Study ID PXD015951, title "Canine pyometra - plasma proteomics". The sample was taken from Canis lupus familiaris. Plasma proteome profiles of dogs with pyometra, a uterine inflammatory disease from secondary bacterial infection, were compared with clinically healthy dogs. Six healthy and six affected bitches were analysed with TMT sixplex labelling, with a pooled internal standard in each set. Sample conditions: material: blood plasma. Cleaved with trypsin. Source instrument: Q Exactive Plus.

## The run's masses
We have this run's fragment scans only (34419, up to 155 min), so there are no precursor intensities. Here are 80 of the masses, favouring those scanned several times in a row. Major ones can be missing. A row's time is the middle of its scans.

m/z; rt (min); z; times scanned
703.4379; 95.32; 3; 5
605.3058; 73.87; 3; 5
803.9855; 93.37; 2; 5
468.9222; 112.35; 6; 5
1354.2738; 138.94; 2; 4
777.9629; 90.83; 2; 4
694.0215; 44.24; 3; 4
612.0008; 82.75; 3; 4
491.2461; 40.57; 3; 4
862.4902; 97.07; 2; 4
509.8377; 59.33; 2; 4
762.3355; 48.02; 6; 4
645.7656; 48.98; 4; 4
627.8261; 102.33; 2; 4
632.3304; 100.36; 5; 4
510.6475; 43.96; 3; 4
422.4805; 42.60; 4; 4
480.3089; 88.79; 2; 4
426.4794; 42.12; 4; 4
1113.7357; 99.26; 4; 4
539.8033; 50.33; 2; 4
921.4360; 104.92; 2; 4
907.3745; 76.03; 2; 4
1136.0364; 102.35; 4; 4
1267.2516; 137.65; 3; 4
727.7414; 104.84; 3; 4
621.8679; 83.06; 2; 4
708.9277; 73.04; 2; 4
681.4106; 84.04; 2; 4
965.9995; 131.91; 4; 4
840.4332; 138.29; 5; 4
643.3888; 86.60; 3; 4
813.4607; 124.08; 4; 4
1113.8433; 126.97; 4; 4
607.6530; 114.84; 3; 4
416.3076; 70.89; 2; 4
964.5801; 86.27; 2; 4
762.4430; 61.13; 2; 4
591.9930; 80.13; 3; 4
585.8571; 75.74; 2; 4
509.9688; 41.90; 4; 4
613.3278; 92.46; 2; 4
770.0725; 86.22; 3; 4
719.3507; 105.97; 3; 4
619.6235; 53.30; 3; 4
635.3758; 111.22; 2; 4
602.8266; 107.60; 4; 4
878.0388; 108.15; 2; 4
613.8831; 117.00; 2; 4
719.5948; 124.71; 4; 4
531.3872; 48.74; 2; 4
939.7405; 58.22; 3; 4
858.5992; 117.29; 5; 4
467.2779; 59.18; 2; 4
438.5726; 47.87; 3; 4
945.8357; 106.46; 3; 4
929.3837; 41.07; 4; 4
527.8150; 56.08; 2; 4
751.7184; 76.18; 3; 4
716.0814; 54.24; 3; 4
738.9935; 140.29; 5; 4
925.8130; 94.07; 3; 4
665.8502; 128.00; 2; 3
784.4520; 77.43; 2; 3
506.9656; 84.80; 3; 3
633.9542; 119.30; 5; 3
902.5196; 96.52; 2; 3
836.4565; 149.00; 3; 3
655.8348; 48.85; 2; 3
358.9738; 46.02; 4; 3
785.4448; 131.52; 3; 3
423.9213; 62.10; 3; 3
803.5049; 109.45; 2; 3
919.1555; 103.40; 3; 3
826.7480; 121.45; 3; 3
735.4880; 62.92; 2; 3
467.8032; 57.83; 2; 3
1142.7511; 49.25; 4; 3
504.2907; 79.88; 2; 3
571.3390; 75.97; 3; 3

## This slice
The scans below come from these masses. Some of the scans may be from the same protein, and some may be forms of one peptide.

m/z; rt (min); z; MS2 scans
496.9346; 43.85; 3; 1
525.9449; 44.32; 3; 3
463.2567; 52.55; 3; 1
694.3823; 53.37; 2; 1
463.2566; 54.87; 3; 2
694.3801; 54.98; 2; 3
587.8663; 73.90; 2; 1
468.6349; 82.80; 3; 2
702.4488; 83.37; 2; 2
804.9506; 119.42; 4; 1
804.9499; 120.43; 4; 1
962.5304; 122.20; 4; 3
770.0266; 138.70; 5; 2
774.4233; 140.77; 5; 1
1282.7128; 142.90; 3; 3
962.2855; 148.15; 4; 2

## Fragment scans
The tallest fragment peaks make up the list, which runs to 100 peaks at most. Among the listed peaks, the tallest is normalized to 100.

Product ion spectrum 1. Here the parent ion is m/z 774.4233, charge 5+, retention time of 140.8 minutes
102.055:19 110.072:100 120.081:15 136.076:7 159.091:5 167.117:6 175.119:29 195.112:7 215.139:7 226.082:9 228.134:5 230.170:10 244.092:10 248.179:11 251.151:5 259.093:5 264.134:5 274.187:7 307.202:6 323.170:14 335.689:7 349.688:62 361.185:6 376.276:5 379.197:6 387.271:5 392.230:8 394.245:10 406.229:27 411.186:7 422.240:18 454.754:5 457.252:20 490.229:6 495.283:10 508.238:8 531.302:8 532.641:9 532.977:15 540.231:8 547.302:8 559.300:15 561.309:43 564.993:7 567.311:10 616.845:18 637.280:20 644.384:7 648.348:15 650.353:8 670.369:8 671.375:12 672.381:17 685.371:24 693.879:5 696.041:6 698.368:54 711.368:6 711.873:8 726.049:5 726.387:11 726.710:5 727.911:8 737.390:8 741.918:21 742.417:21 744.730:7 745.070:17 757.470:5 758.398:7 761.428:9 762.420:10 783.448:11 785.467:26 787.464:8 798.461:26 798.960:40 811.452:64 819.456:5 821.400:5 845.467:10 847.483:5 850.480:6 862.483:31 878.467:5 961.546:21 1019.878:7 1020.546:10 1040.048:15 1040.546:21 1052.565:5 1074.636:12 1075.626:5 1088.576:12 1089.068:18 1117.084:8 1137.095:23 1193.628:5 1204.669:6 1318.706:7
Assignment: unknown

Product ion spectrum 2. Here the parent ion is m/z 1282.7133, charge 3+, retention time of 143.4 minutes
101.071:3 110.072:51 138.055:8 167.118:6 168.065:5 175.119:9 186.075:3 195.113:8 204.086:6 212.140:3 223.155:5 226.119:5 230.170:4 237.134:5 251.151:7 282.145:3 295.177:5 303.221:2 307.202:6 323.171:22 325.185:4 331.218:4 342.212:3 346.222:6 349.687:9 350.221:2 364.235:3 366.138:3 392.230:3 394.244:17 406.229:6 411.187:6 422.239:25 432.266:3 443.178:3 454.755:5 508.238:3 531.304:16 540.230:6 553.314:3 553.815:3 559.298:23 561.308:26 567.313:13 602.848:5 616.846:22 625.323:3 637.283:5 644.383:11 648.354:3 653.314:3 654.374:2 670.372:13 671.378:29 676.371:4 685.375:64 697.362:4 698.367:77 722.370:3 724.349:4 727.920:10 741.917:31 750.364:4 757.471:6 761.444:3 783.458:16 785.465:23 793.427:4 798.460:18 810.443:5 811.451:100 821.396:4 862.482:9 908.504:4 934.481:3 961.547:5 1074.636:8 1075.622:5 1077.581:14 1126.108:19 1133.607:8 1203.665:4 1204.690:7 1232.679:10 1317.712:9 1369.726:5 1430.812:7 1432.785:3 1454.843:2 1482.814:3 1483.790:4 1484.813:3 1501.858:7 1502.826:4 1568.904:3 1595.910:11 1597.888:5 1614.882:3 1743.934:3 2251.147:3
Assignment: [TMT6plex]-TTEHIPPQVHLLPPPSEELALNELVTLTC[Carbamidomethyl]LVR
How sure: confident
Source protein: Ig-like domain-containing protein (A0A8C0Q611)
Annotation:
b5: 811.451
b4: 698.367
b10(2+): 685.375
immonium H: 110.072
b11(2+): 741.917
b3: 561.308
internal PPQV: 422.239
internal PPQVH: 559.298
b9(2+): 616.846
internal PPQ: 323.171
y20(2+): 1126.108
b12(2+): 798.460
a5: 783.458
y19(2+): 1077.581
b8(2+): 567.313
a4: 670.372
b12: 1595.910
b9: 1232.679
y11: 1317.712
y7: 862.482
y1: 175.119
b4(2+): 349.687
y9: 1074.636
internal PP: 195.113
b8: 1133.607
a9: 1204.690
y12: 1430.812
internal HI: 251.151
internal PPSE: 411.187
internal PP-CO: 167.118
internal PPSEE: 540.230
b5(2+): 406.229
b6(2+): 454.755
internal HI-CO: 223.155
y8: 961.547
internal VH: 237.134
y14-NH3: 1597.888
internal PQ: 226.119
internal PPPSEE: 637.283
intact tag: 230.170
y10: 1203.665
internal PQV: 325.185
b1: 331.218
b10-H2O(2+): 676.371
b6: 908.504
b11: 1482.814
internal PPSEEL: 653.314
immonium Q: 101.071
y5: 648.354
internal PPPSE: 508.238
b2: 432.266
y13-NH3: 1484.813
internal PSEE: 443.178
internal PPS: 282.145
internal HLL: 364.235
internal VHL: 350.221
a1: 303.221

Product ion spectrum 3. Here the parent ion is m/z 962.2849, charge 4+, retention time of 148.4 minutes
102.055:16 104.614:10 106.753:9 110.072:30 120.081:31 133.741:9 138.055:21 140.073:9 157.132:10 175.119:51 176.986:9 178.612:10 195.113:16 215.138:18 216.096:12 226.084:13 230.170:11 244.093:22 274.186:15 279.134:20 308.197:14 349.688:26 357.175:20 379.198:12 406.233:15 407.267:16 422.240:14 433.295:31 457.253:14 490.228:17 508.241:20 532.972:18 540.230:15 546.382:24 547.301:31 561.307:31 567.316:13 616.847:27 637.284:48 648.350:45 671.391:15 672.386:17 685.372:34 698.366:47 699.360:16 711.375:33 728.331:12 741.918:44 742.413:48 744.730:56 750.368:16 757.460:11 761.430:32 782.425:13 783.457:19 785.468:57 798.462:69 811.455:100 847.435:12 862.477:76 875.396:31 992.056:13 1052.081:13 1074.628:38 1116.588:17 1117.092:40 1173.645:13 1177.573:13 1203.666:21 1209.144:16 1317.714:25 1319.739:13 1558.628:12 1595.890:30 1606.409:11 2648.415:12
The same neutral mass as scan 2, at another charge, but 5 min later. The peaks in common include that scan's b12, b12(2+), y1, y5, y7, y9, y10 and y11.
Assignment: [TMT6plex]-TTEHIPPQVHLLPPPSEELALNELVTLTC[Carbamidomethyl]LVR
How sure: confident
Source protein: Ig-like domain-containing protein (A0A8C0Q611)
Annotation:
b5: 811.455
y7: 862.477
b12(2+): 798.462
b18(3+): 744.730
y1: 175.119
y13-H2O(2+): 742.413
internal PPPSEE: 637.284
b4: 698.366
y5: 648.350
b11(2+): 741.918
y20-H2O(2+): 1117.092
y9: 1074.628
b10(2+): 685.372
y6: 761.430
b3: 561.307
y4: 547.301
b12: 1595.890
immonium H: 110.072
b9(2+): 616.847
b4(2+): 349.688
y11: 1317.714
internal NE: 244.093
y10: 1203.666
internal PPPSE: 508.241
internal LNE: 357.175
a5: 783.457
internal TL: 215.138
b18(2+): 1116.588
internal PPQVHL: 672.386
immonium E: 102.055
internal PP: 195.113
y2: 274.186
b5(2+): 406.233
internal PPSEE: 540.230
internal PPQV: 422.240
internal IPP: 308.197
b10(3+): 457.253
internal NE-H2O: 226.084
b8(2+): 567.316
y21-H2O(2+): 1173.645
b19(3+): 782.425
b17(2+): 1052.081
internal NE-CO: 216.096
internal PPPS: 379.198
intact tag: 230.170

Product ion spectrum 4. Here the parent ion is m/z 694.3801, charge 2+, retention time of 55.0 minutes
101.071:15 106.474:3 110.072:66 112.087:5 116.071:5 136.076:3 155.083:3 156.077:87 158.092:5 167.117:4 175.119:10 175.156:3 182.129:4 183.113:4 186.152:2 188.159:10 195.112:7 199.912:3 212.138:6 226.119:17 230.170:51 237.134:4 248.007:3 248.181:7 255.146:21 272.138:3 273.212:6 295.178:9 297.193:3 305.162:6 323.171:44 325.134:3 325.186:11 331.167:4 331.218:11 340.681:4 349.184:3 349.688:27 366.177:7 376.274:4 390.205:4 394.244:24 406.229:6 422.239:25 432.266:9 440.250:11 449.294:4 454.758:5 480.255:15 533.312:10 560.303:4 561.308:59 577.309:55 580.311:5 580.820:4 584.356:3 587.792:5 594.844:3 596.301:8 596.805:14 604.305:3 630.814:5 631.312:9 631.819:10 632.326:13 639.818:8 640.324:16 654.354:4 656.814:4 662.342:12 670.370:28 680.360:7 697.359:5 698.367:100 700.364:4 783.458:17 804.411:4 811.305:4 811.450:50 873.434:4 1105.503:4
Relative to scan 3, this peptide measures about 2458.36 Da lighter. The peaks in common include that scan's b3, b4, b5 and b5(2+).
Assignment: [TMT6plex]-TTEHIPPQVH
How sure: confident
Source protein: Ig-like domain-containing protein (A0A8C0Q611)
Annotation:
b4: 698.367
y1: 156.077
immonium H: 110.072
b3: 561.308
y5: 577.309
intact tag: 230.170
b5: 811.450
internal PPQ: 323.171
a4: 670.370
internal PPQV: 422.239
y2: 255.146
a5: 783.458
internal PQ: 226.119
immonium Q: 101.071
y4: 480.255
b1: 331.218
internal PQV: 325.186
a3: 533.312
b2: 432.266
b4-H2O: 680.360
internal PP: 195.112
y3-NH3: 366.177
b5(2+): 406.229
b6(2+): 454.758
internal PP-CO: 167.117
y2-H2O: 237.134

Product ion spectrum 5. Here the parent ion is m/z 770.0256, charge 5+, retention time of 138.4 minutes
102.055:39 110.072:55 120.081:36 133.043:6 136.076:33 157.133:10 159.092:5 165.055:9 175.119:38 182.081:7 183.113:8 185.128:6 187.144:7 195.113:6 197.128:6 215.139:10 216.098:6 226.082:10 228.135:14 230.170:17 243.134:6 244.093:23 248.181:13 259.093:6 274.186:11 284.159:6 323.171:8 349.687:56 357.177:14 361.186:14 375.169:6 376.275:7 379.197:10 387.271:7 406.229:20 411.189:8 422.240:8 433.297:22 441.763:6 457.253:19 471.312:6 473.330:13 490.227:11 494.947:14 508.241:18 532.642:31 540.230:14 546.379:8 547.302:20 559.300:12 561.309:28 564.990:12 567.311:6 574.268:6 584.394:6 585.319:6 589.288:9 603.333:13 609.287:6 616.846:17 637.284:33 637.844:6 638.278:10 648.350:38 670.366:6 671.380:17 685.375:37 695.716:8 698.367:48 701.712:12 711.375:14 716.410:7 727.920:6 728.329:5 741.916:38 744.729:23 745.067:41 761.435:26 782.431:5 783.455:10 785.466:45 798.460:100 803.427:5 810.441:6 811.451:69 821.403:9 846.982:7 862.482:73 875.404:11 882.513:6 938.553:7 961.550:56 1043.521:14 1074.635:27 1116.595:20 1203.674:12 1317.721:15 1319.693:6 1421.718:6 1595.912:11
Same neutral mass as scan 3, at another charge, but 10 min earlier. Recurring here: that scan's y2, y4, y5, y6, y7, y9, y10 and y11.
Assignment: [TMT6plex]-TTEHIPPQVHLLPPPSEELALNELVTLTC[Carbamidomethyl]LVR
How sure: confident
Source protein: Ig-like domain-containing protein (A0A8C0Q611)
Annotation:
b12(2+): 798.460
y7: 862.482
b5: 811.451
y8: 961.550
b4(2+): 349.687
immonium H: 110.072
b4: 698.367
b18(3+) M+1: 745.067
immonium E: 102.055
b11(2+): 741.916
y5: 648.350
y1: 175.119
b10(2+): 685.375
internal PPPSEE: 637.284
b12(3+): 532.642
b3: 561.309
y9: 1074.635
y6: 761.435
internal NE: 244.093
b18(3+): 744.729
b5(2+): 406.229
y4: 547.302
b18(2+): 1116.595
b10(3+): 457.253
internal PPPSE: 508.241
intact tag: 230.170
b9(2+): 616.846
y11: 1317.721
internal LNE: 357.177
b11(3+): 494.947
internal PPSEE: 540.230
internal QV: 228.135
internal PPQVH: 559.300
b13(3+): 564.990
y10: 1203.674
b17(3+): 701.712
b12: 1595.912
y2: 274.186
internal NE-H2O: 226.082
a5: 783.455
internal TL: 215.139
internal PPPS: 379.197
internal LA-CO: 157.133
internal PPQV: 422.240
internal PPSE: 411.189
internal PPQ: 323.171
y3: 387.271
b13(2+): 846.982
internal TL-CO: 187.144
internal EL: 243.134
internal EE: 259.093
internal TL-H2O: 197.128
internal NE-CO: 216.098
internal PP: 195.113
internal LA: 185.128
immonium C(cam): 133.043
b8(2+): 567.311
internal LTC[Carbamidomethyl]: 375.169
b19(3+): 782.431

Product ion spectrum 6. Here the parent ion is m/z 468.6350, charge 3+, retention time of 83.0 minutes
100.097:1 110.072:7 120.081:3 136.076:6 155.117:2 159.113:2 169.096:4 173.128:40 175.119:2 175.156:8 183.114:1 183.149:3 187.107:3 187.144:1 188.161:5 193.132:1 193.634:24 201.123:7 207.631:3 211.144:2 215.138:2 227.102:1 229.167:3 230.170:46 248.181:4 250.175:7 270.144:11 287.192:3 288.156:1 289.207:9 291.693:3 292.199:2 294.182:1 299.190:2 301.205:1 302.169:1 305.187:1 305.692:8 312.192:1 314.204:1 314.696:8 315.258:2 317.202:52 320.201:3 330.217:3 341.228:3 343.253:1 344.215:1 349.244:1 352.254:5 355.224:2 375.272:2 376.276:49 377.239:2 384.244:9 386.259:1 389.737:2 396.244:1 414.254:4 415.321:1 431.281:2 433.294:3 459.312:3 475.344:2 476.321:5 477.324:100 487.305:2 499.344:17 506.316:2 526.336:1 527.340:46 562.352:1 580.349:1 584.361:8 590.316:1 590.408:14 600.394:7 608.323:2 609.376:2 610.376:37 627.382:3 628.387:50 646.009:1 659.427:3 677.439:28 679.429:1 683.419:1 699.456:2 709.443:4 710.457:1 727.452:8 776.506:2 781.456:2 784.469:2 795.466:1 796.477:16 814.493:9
Assignment: [TMT6plex]-SPITVSITK[TMT6plex]
How sure: confident
Source protein: Ig-like domain-containing protein (A0A8C0Q611)
Annotation:
y2: 477.324
b1: 317.202
b4: 628.387
y1: 376.276
b3: 527.340
intact tag: 230.170
internal TV-CO: 173.128
b4-H2O: 610.376
y4: 677.439
a3: 499.344
b6-H2O: 796.477
y3: 590.408
internal TVS-H2O: 270.144
a1: 289.207
b6: 814.493
b5: 727.452
internal TV: 201.123
a4: 600.394
internal VS-H2O: 169.096
b5-H2O: 709.443
b2: 414.254
internal PI-CO: 183.149
y4-H2O: 659.427
y2-H2O: 459.312
y3-NH3(2+): 287.192
internal VS: 187.107
y4-H2O(2+): 330.217
a5: 699.456
y7-NH3(2+): 487.305
internal VS-CO: 159.113
internal IT: 215.138
internal PI: 211.144
y5: 776.506
internal TVS: 288.156
internal IT-CO: 187.144
a2: 386.259
internal PIT-H2O: 294.182
internal SIT: 302.169
internal PIT: 312.192
b2-H2O: 396.244
internal TV-H2O: 183.114

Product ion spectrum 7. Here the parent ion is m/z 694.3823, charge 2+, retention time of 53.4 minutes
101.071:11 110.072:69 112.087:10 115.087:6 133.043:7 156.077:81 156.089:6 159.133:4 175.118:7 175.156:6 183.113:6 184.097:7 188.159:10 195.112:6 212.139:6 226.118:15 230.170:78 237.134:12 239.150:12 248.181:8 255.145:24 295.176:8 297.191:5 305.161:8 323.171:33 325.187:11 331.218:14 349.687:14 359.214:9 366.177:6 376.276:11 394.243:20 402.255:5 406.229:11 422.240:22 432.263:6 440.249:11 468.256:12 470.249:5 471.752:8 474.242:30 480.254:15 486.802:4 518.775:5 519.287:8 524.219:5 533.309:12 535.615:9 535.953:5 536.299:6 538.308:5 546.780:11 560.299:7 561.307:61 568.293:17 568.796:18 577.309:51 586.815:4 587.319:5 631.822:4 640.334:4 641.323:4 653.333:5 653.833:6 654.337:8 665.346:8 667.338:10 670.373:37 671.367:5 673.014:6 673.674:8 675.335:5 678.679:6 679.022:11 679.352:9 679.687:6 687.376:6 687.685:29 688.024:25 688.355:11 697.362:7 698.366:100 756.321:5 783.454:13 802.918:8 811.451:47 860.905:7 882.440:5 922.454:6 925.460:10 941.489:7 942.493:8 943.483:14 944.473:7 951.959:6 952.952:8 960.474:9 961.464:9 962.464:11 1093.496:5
Same precursor as scan 4, but 2 min earlier. Shared peaks include scan 4's b3, b4, b5, b5(2+), y1, y2, y4 and y5.
Assignment: [TMT6plex]-TTEHIPPQVH
How sure: confident
Source protein: Ig-like domain-containing protein (A0A8C0Q611)
Annotation:
b4: 698.366
y1: 156.077
intact tag: 230.170
immonium H: 110.072
b3: 561.307
y5: 577.309
b5: 811.451
a4: 670.373
internal PPQ: 323.171
y2: 255.145
internal PPQV: 422.240
y4: 480.254
b1: 331.218
a5: 783.454
y2-H2O: 237.134
a3: 533.309
internal PQV: 325.187
immonium Q: 101.071
b5(2+): 406.229
b2: 432.263
y3-NH3: 366.177

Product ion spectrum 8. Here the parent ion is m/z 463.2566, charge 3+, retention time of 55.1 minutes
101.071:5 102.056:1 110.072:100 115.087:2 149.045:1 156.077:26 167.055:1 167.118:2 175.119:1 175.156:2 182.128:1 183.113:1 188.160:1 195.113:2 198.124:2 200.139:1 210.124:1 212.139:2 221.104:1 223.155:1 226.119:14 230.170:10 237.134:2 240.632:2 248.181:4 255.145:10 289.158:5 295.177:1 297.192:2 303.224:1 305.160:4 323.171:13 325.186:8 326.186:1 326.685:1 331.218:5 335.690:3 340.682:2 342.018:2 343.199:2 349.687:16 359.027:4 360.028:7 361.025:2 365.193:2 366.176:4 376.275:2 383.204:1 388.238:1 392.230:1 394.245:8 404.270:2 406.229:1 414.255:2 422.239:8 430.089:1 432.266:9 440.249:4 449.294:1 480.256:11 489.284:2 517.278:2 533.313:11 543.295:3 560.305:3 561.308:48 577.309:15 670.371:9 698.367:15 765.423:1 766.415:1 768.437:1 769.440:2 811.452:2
Same neutral mass as scan 7, at another charge, but 2 min later. Shared peaks include scan 7's b3, b4, b5, b5(2+), y1, y2, y4 and y5.
Assignment: [TMT6plex]-TTEHIPPQVH
How sure: confident
Source protein: Ig-like domain-containing protein (A0A8C0Q611)
Annotation:
immonium H: 110.072
b3: 561.308
y1: 156.077
b4(2+): 349.687
y5: 577.309
b4: 698.367
internal PQ: 226.119
internal PPQ: 323.171
a3: 533.313
y4: 480.256
intact tag: 230.170
y2: 255.145
b2: 432.266
a4: 670.371
internal PQV: 325.186
internal PPQV: 422.239
immonium Q: 101.071
y5(2+): 289.158
b1: 331.218
y3-NH3: 366.176
b3-H2O: 543.295
b5: 811.452
internal PQ-CO: 198.124
internal PP: 195.113
b2-H2O: 414.255
a2: 404.270
y4(2+): 240.632
internal PP-CO: 167.118
y3-H2O: 365.193
b4-H2O(2+): 340.682
y2-H2O: 237.134
immonium E: 102.056
b5(2+): 406.229
y3: 383.204
a1: 303.224

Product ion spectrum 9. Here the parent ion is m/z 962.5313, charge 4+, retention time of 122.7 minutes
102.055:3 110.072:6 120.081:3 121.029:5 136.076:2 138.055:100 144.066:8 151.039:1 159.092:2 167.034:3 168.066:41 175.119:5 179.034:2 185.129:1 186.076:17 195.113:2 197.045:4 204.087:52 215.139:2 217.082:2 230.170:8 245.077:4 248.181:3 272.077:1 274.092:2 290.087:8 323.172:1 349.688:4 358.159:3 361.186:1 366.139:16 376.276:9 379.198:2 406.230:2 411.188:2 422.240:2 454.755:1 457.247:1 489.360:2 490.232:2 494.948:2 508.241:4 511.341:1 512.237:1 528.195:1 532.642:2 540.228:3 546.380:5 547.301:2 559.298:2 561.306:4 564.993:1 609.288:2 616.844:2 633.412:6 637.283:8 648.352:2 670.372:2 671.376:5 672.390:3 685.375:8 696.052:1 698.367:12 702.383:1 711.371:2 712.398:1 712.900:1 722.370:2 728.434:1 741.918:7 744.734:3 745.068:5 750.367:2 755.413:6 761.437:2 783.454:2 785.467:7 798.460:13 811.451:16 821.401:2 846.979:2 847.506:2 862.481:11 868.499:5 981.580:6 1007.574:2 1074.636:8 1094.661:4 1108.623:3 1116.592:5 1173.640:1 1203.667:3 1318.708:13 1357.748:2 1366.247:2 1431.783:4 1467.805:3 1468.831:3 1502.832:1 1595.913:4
Against scan 2, this peptide measures about 0.98 Da heavier. Shared peaks include scan 2's b11(2+), b12, b12(2+), y1, y5, y7, y9 and y10. Moved by the same mass: scan 2's y11 to 1318.708, y12 to 1431.783.
Assignment: [TMT6plex]-TTEHIPPQVHLLPPPSEELALN[Deamidated]ELVTLTC[Carbamidomethyl]LVR
How sure: confident
Source protein: Ig-like domain-containing protein (A0A8C0Q611)
Annotation:
b5: 811.451
b12(2+): 798.460
y11: 1318.708
b4: 698.367
y7: 862.481
b10(2+): 685.375
internal PPPSEE: 637.283
y9: 1074.636
intact tag: 230.170
b11(2+): 741.918
immonium H: 110.072
y1: 175.119
b18(3+) M+1: 745.068
b18(2+): 1116.592
b4(2+): 349.688
y12: 1431.783
b12: 1595.913
internal PPPSE: 508.241
b3: 561.306
immonium E: 102.055
internal PPSEE: 540.228
internal LN[Deamidated]E: 358.159
b18(3+): 744.734
y10: 1203.667
y5: 648.352
a4: 670.372
b5(2+): 406.230
internal PPQVH: 559.298
internal PPPS: 379.198
b13(2+): 846.979
y6: 761.437
a5: 783.454
b12(3+): 532.642
internal PPQV: 422.240
b9(2+): 616.844
y4: 547.301
y24(2+): 1357.748
b11(3+): 494.948
internal PPSE: 411.188
b10(3+): 457.247
b6(2+): 454.755
y13: 1502.832
internal PPQ: 323.172
b13(3+): 564.993

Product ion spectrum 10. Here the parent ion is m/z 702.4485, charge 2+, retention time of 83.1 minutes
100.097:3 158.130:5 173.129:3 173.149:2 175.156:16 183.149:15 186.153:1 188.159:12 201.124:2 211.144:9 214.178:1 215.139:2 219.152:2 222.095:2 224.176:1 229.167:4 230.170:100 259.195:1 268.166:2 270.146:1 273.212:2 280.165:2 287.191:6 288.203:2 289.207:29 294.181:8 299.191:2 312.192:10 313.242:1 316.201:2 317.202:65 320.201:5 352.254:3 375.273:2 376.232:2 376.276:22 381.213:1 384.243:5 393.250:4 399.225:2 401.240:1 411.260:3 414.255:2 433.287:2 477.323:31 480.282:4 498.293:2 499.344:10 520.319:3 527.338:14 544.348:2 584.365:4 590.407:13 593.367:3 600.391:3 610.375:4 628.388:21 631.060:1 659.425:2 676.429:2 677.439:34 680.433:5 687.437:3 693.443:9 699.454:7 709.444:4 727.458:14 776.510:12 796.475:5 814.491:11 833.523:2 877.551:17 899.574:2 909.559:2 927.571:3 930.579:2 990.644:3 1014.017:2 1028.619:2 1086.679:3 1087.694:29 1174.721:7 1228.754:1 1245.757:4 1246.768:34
The same neutral mass as scan 6, at another charge and at about the same time. The peaks in common include that scan's b4, b5, b6, y1, y2, y3, y4 and y5.
Assignment: [TMT6plex]-SPITVSITK[TMT6plex]
How sure: confident
Source protein: Ig-like domain-containing protein (A0A8C0Q611)
Annotation:
intact tag: 230.170
b1: 317.202
y4: 677.439
y2: 477.323
y8: 1087.694
a1: 289.207
y1: 376.276
b4: 628.388
y6: 877.551
internal PI-CO: 183.149
b5: 727.458
b3: 527.338
y3: 590.407
y5: 776.510
b6: 814.491
internal PIT: 312.192
a3: 499.344
internal PI: 211.144
parent-H2O(2+): 693.443
internal PIT-H2O: 294.181
b6-H2O: 796.475
b5-H2O: 709.444
b4-H2O: 610.375
internal PITV: 411.260
internal TV-CO: 173.129
y7: 990.644
b7: 927.571
a4: 600.391
b2: 414.255
a7: 899.574
internal PITVS: 498.293
internal IT: 215.139
y8(2+): 544.348
b8: 1028.619
internal TV: 201.124
y4-H2O: 659.425
b7-H2O: 909.559
internal ITVS: 401.240

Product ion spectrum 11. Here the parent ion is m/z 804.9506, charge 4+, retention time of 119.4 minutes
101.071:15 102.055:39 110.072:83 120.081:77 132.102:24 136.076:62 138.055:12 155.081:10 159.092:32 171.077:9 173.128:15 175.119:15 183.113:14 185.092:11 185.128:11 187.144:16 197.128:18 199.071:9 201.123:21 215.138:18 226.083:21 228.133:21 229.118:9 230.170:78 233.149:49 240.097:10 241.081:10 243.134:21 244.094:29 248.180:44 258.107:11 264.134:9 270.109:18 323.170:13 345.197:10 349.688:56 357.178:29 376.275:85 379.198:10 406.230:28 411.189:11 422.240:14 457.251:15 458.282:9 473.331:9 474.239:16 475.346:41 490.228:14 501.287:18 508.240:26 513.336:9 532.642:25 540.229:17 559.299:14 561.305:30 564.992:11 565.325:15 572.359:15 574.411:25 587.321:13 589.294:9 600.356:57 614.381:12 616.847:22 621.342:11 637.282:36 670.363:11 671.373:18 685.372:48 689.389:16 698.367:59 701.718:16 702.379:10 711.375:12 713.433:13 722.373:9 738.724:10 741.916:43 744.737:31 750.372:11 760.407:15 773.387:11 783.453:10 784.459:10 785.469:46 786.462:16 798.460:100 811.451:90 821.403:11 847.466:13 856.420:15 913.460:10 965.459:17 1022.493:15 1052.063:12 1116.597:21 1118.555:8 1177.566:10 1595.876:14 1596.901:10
Relative to scan 5, the neutral mass is about 629.32 Da lighter. Recurring here: scan 5's b10(3+), b11(2+), b12(2+), b12(3+), b13(3+), b17(3+), b18(2+) and b18(3+).
Assignment: [TMT6plex]-TTEHIPPQVHLLPPPSEELALNELVTL
How sure: probable
Source protein: Ig-like domain-containing protein (A0A8C0Q611)
Annotation:
b12(2+): 798.460
b5: 811.451
immonium H: 110.072
intact tag: 230.170
b4: 698.367
b4(2+): 349.688
y2: 233.149
b10(2+): 685.372
b11(2+): 741.916
immonium E: 102.055
internal PPPSEE: 637.282
b18(3+): 744.737
b3: 561.305
internal LNE: 357.178
b5(2+): 406.230
internal PPPSE: 508.240
b12(3+): 532.642
y1: 132.102
b9(2+): 616.847
b18(2+): 1116.597
y2-H2O: 215.138
internal PPSEE: 540.229
b17(3+): 701.718
immonium Q: 101.071
b10(3+): 457.251
b13(3+) M+1: 565.325
internal PPQVH: 559.299
internal PPQV: 422.240
internal PPQ: 323.170
b17(2+): 1052.063
b13(3+): 564.992
internal PPSE: 411.189
internal PPPS: 379.198
y7-H2O: 783.453

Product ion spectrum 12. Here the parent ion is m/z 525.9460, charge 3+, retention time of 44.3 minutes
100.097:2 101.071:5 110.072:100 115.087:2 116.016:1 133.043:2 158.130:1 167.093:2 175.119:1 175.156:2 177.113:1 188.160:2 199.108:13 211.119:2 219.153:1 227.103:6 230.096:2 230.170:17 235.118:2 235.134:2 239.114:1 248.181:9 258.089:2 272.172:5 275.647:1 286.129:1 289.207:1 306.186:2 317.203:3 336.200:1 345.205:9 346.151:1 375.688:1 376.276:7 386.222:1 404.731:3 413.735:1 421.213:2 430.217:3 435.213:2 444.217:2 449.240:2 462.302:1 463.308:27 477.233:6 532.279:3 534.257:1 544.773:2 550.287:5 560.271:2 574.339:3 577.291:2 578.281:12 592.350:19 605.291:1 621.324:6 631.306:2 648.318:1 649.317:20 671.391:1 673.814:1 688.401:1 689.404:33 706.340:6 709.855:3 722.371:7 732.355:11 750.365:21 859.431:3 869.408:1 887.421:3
Assignment: [TMT6plex]-SC[Carbamidomethyl]TATHPESK[TMT6plex]
How sure: confident
Source protein: Ig-like domain-containing protein (A0A8C0Q611)
Annotation:
immonium H: 110.072
y4: 689.404
y2: 463.308
b5: 750.365
b4: 649.317
y3: 592.350
intact tag: 230.170
internal PE-CO: 199.108
b3: 578.281
b5-H2O: 732.355
y4(2+): 345.205
y1: 376.276
a5: 722.371
internal PE: 227.103
a4: 621.324
b2: 477.233
a3: 550.287
b6: 887.421
a6: 859.431
b1: 317.203
y3-H2O: 574.339
y5-H2O(2+): 404.731
a2: 449.240
immonium C(cam): 133.043
internal TH-CO: 211.119
b6(2+): 444.217
internal HP: 235.118
b6-H2O(2+): 435.213
b3-H2O: 560.271
b4-H2O: 631.306
y4-H2O(2+): 336.200
y4-H2O: 671.391
y5(2+): 413.735
a1: 289.207
b6-H2O: 869.408
internal TH: 239.114

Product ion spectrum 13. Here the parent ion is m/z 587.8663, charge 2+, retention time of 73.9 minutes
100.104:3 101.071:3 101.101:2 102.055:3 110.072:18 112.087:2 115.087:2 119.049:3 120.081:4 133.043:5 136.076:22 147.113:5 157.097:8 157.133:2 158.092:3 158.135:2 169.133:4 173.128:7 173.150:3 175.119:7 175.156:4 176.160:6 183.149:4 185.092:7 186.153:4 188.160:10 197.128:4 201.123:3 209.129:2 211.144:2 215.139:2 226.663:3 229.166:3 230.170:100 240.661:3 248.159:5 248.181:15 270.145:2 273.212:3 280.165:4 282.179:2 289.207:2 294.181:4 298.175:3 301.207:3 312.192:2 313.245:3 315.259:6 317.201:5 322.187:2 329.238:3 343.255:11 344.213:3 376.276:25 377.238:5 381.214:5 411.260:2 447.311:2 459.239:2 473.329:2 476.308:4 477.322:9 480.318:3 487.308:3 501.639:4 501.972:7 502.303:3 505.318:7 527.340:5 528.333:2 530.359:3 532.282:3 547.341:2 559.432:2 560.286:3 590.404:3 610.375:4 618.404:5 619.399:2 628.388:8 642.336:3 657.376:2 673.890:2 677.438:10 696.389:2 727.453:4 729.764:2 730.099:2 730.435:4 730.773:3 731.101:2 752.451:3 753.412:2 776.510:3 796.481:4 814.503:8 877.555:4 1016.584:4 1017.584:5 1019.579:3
Compared with scan 10, the neutral mass is about 229.16 Da lighter. Recurring here: that scan's y1, y2, y3, y4, y5 and y6. Shifted by that mass: that scan's b2 to 185.092, b3 to 298.175.
Assignment: SPITVSITK[TMT6plex]
How sure: confident
Source protein: Ig-like domain-containing protein (A0A8C0Q611)
Annotation:
intact tag: 230.170
y1: 376.276
y4: 677.438
y2: 477.322
a2: 157.097
b2: 185.092
b4-H2O: 381.214
y6: 877.555
b3-H2O: 280.165
y7-NH3(2+): 487.308
y3: 590.404
y5: 776.510
b3: 298.175

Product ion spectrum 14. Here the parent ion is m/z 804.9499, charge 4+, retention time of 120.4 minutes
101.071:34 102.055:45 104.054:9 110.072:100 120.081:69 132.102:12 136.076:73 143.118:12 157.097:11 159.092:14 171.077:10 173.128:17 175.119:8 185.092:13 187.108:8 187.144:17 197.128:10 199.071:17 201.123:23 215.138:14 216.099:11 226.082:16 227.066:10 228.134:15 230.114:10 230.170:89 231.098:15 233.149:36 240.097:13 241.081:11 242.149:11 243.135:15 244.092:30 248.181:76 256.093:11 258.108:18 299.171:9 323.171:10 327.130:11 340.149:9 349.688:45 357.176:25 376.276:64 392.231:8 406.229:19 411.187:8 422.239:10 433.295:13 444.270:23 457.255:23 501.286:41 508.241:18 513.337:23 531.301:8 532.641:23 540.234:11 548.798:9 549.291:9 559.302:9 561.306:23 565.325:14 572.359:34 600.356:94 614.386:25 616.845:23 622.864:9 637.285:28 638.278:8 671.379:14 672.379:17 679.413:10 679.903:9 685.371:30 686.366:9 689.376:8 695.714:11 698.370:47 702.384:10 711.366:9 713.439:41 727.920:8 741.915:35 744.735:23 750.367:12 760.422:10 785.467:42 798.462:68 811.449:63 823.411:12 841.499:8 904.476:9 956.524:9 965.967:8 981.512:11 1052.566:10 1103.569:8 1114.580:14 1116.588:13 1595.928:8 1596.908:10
The same precursor as scan 11. Recurring here: that scan's b10(3+), b11(2+), b12(2+), b12(3+), b18(2+), b18(3+), y1 and y2.
Assignment: [TMT6plex]-TTEHIPPQVHLLPPPSEELALNELVTL
How sure: probable
Source protein: Ig-like domain-containing protein (A0A8C0Q611)
Annotation:
immonium H: 110.072
intact tag: 230.170
b12(2+): 798.462
b5: 811.449
b4: 698.370
immonium E: 102.055
b4(2+): 349.688
y2: 233.149
b11(2+): 741.915
immonium Q: 101.071
b10(2+): 685.371
internal PPPSEE: 637.285
internal LNE: 357.176
b3: 561.306
b18(3+): 744.735
b9(2+): 616.845
b10(3+): 457.255
b12(3+): 532.641
b5(2+): 406.229
internal PPPSE: 508.241
internal PPQVHL: 672.379
y2-H2O: 215.138
b18(2+): 1116.588
y1: 132.102
internal PPQ: 323.171
internal PPQV: 422.239
internal PPQVH: 559.302
internal ALN: 299.171
internal PPSE: 411.187
b12: 1595.928

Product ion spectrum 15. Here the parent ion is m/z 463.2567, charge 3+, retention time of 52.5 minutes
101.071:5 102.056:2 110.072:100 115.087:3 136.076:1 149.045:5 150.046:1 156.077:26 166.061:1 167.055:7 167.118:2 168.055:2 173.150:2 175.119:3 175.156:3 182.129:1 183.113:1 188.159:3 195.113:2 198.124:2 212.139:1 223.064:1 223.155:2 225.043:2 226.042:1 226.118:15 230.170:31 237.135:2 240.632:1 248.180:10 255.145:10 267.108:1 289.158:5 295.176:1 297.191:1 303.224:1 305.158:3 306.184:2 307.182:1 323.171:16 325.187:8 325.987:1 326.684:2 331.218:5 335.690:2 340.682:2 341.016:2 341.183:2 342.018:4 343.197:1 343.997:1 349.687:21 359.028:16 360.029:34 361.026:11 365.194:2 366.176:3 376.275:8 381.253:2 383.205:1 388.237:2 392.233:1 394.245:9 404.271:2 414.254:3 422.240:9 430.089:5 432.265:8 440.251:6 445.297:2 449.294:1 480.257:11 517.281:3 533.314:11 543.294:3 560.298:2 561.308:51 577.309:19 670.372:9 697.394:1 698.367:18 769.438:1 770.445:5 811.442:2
Same precursor as scan 8, but 3 min earlier. The peaks in common include that scan's b4(2+), y1, y2, y3, y4, y4(2+), y5 and y5(2+).
Assignment: [TMT6plex]-TTEHIPPQVH
How sure: confident
Source protein: Ig-like domain-containing protein (A0A8C0Q611)
Annotation:
immonium H: 110.072
b3: 561.308
intact tag: 230.170
y1: 156.077
b4(2+): 349.687
y5: 577.309
b4: 698.367
internal PPQ: 323.171
internal PQ: 226.118
y4: 480.257
a3: 533.314
y2: 255.145
internal PPQV: 422.240
a4: 670.372
internal PQV: 325.187
b2: 432.265
y5(2+): 289.158
immonium Q: 101.071
b1: 331.218
b3-H2O: 543.294
b2-H2O: 414.254
y3-NH3: 366.176
internal PP: 195.113
y3-H2O: 365.194
y2-H2O: 237.135
internal PQ-CO: 198.124
immonium E: 102.056
internal PP-CO: 167.118
b4-H2O(2+): 340.682
a2: 404.271
internal EH: 267.108
a1: 303.224
y4(2+): 240.632
y3: 383.205

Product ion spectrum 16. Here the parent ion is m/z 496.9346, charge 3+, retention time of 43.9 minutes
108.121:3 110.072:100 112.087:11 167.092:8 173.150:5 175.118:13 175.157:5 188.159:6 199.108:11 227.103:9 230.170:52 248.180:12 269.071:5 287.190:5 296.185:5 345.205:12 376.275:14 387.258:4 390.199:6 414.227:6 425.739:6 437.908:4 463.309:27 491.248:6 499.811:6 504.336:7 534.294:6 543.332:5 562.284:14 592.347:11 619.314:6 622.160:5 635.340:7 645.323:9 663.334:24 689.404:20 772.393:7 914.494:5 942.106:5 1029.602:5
Against scan 12, this peptide measures about 87.03 Da lighter. The peaks in common include that scan's y1, y2, y3, y4 and y4(2+). Moved by the same mass: scan 12's b2 to 390.199 (b1 here), b3 to 491.248 (b2 here), b4 to 562.284 (b3 here), b5 to 663.334 (b4 here).
Assignment: [TMT6plex]-C[Carbamidomethyl]TATHPESK[TMT6plex]
How sure: confident
Source protein: Ig-like domain-containing protein (A0A8C0Q611)
Annotation:
immonium H: 110.072
intact tag: 230.170
y2: 463.309
b4: 663.334
y4: 689.404
y1: 376.275
b3: 562.284
y4(2+): 345.205
y3: 592.347
internal PE-CO: 199.108
b4-H2O: 645.323
internal PE: 227.103
a4: 635.340
a3: 534.294
b2: 491.248
b1: 390.199

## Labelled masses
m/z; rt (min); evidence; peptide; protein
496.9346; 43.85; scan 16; [TMT6plex]-C[Carbamidomethyl]TATHPESK[TMT6plex]; Ig-like domain-containing protein (A0A8C0Q611)
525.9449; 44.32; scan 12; [TMT6plex]-SC[Carbamidomethyl]TATHPESK[TMT6plex]; Ig-like domain-containing protein (A0A8C0Q611)
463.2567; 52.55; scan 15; [TMT6plex]-TTEHIPPQVH; Ig-like domain-containing protein (A0A8C0Q611)
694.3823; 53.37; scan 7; [TMT6plex]-TTEHIPPQVH; Ig-like domain-containing protein (A0A8C0Q611)
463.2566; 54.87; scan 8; [TMT6plex]-TTEHIPPQVH; Ig-like domain-containing protein (A0A8C0Q611)
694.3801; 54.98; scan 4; [TMT6plex]-TTEHIPPQVH; Ig-like domain-containing protein (A0A8C0Q611)
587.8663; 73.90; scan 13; SPITVSITK[TMT6plex]; Ig-like domain-containing protein (A0A8C0Q611)
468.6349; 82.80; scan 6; [TMT6plex]-SPITVSITK[TMT6plex]; Ig-like domain-containing protein (A0A8C0Q611)
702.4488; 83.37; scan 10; [TMT6plex]-SPITVSITK[TMT6plex]; Ig-like domain-containing protein (A0A8C0Q611)
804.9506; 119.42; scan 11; [TMT6plex]-TTEHIPPQVHLLPPPSEELALNELVTL; Ig-like domain-containing protein (A0A8C0Q611)
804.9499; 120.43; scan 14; [TMT6plex]-TTEHIPPQVHLLPPPSEELALNELVTL; Ig-like domain-containing protein (A0A8C0Q611)
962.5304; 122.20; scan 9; [TMT6plex]-TTEHIPPQVHLLPPPSEELALN[Deamidated]ELVTLTC[Carbamidomethyl]LVR; Ig-like domain-containing protein (A0A8C0Q611)
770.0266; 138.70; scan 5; [TMT6plex]-TTEHIPPQVHLLPPPSEELALNELVTLTC[Carbamidomethyl]LVR; Ig-like domain-containing protein (A0A8C0Q611)
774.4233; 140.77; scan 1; unassigned; -
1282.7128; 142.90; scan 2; [TMT6plex]-TTEHIPPQVHLLPPPSEELALNELVTLTC[Carbamidomethyl]LVR; Ig-like domain-containing protein (A0A8C0Q611)
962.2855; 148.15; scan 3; [TMT6plex]-TTEHIPPQVHLLPPPSEELALNELVTLTC[Carbamidomethyl]LVR; Ig-like domain-containing protein (A0A8C0Q611)

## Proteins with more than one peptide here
- Scans 2, 3, 4, 5, 6, 7, 8, 9, 10, 11, 12, 13, 14, 15 and 16: 6 peptides of Ig-like domain-containing protein (A0A8C0Q611). These scans cover residues 303-353 of its 452 residues.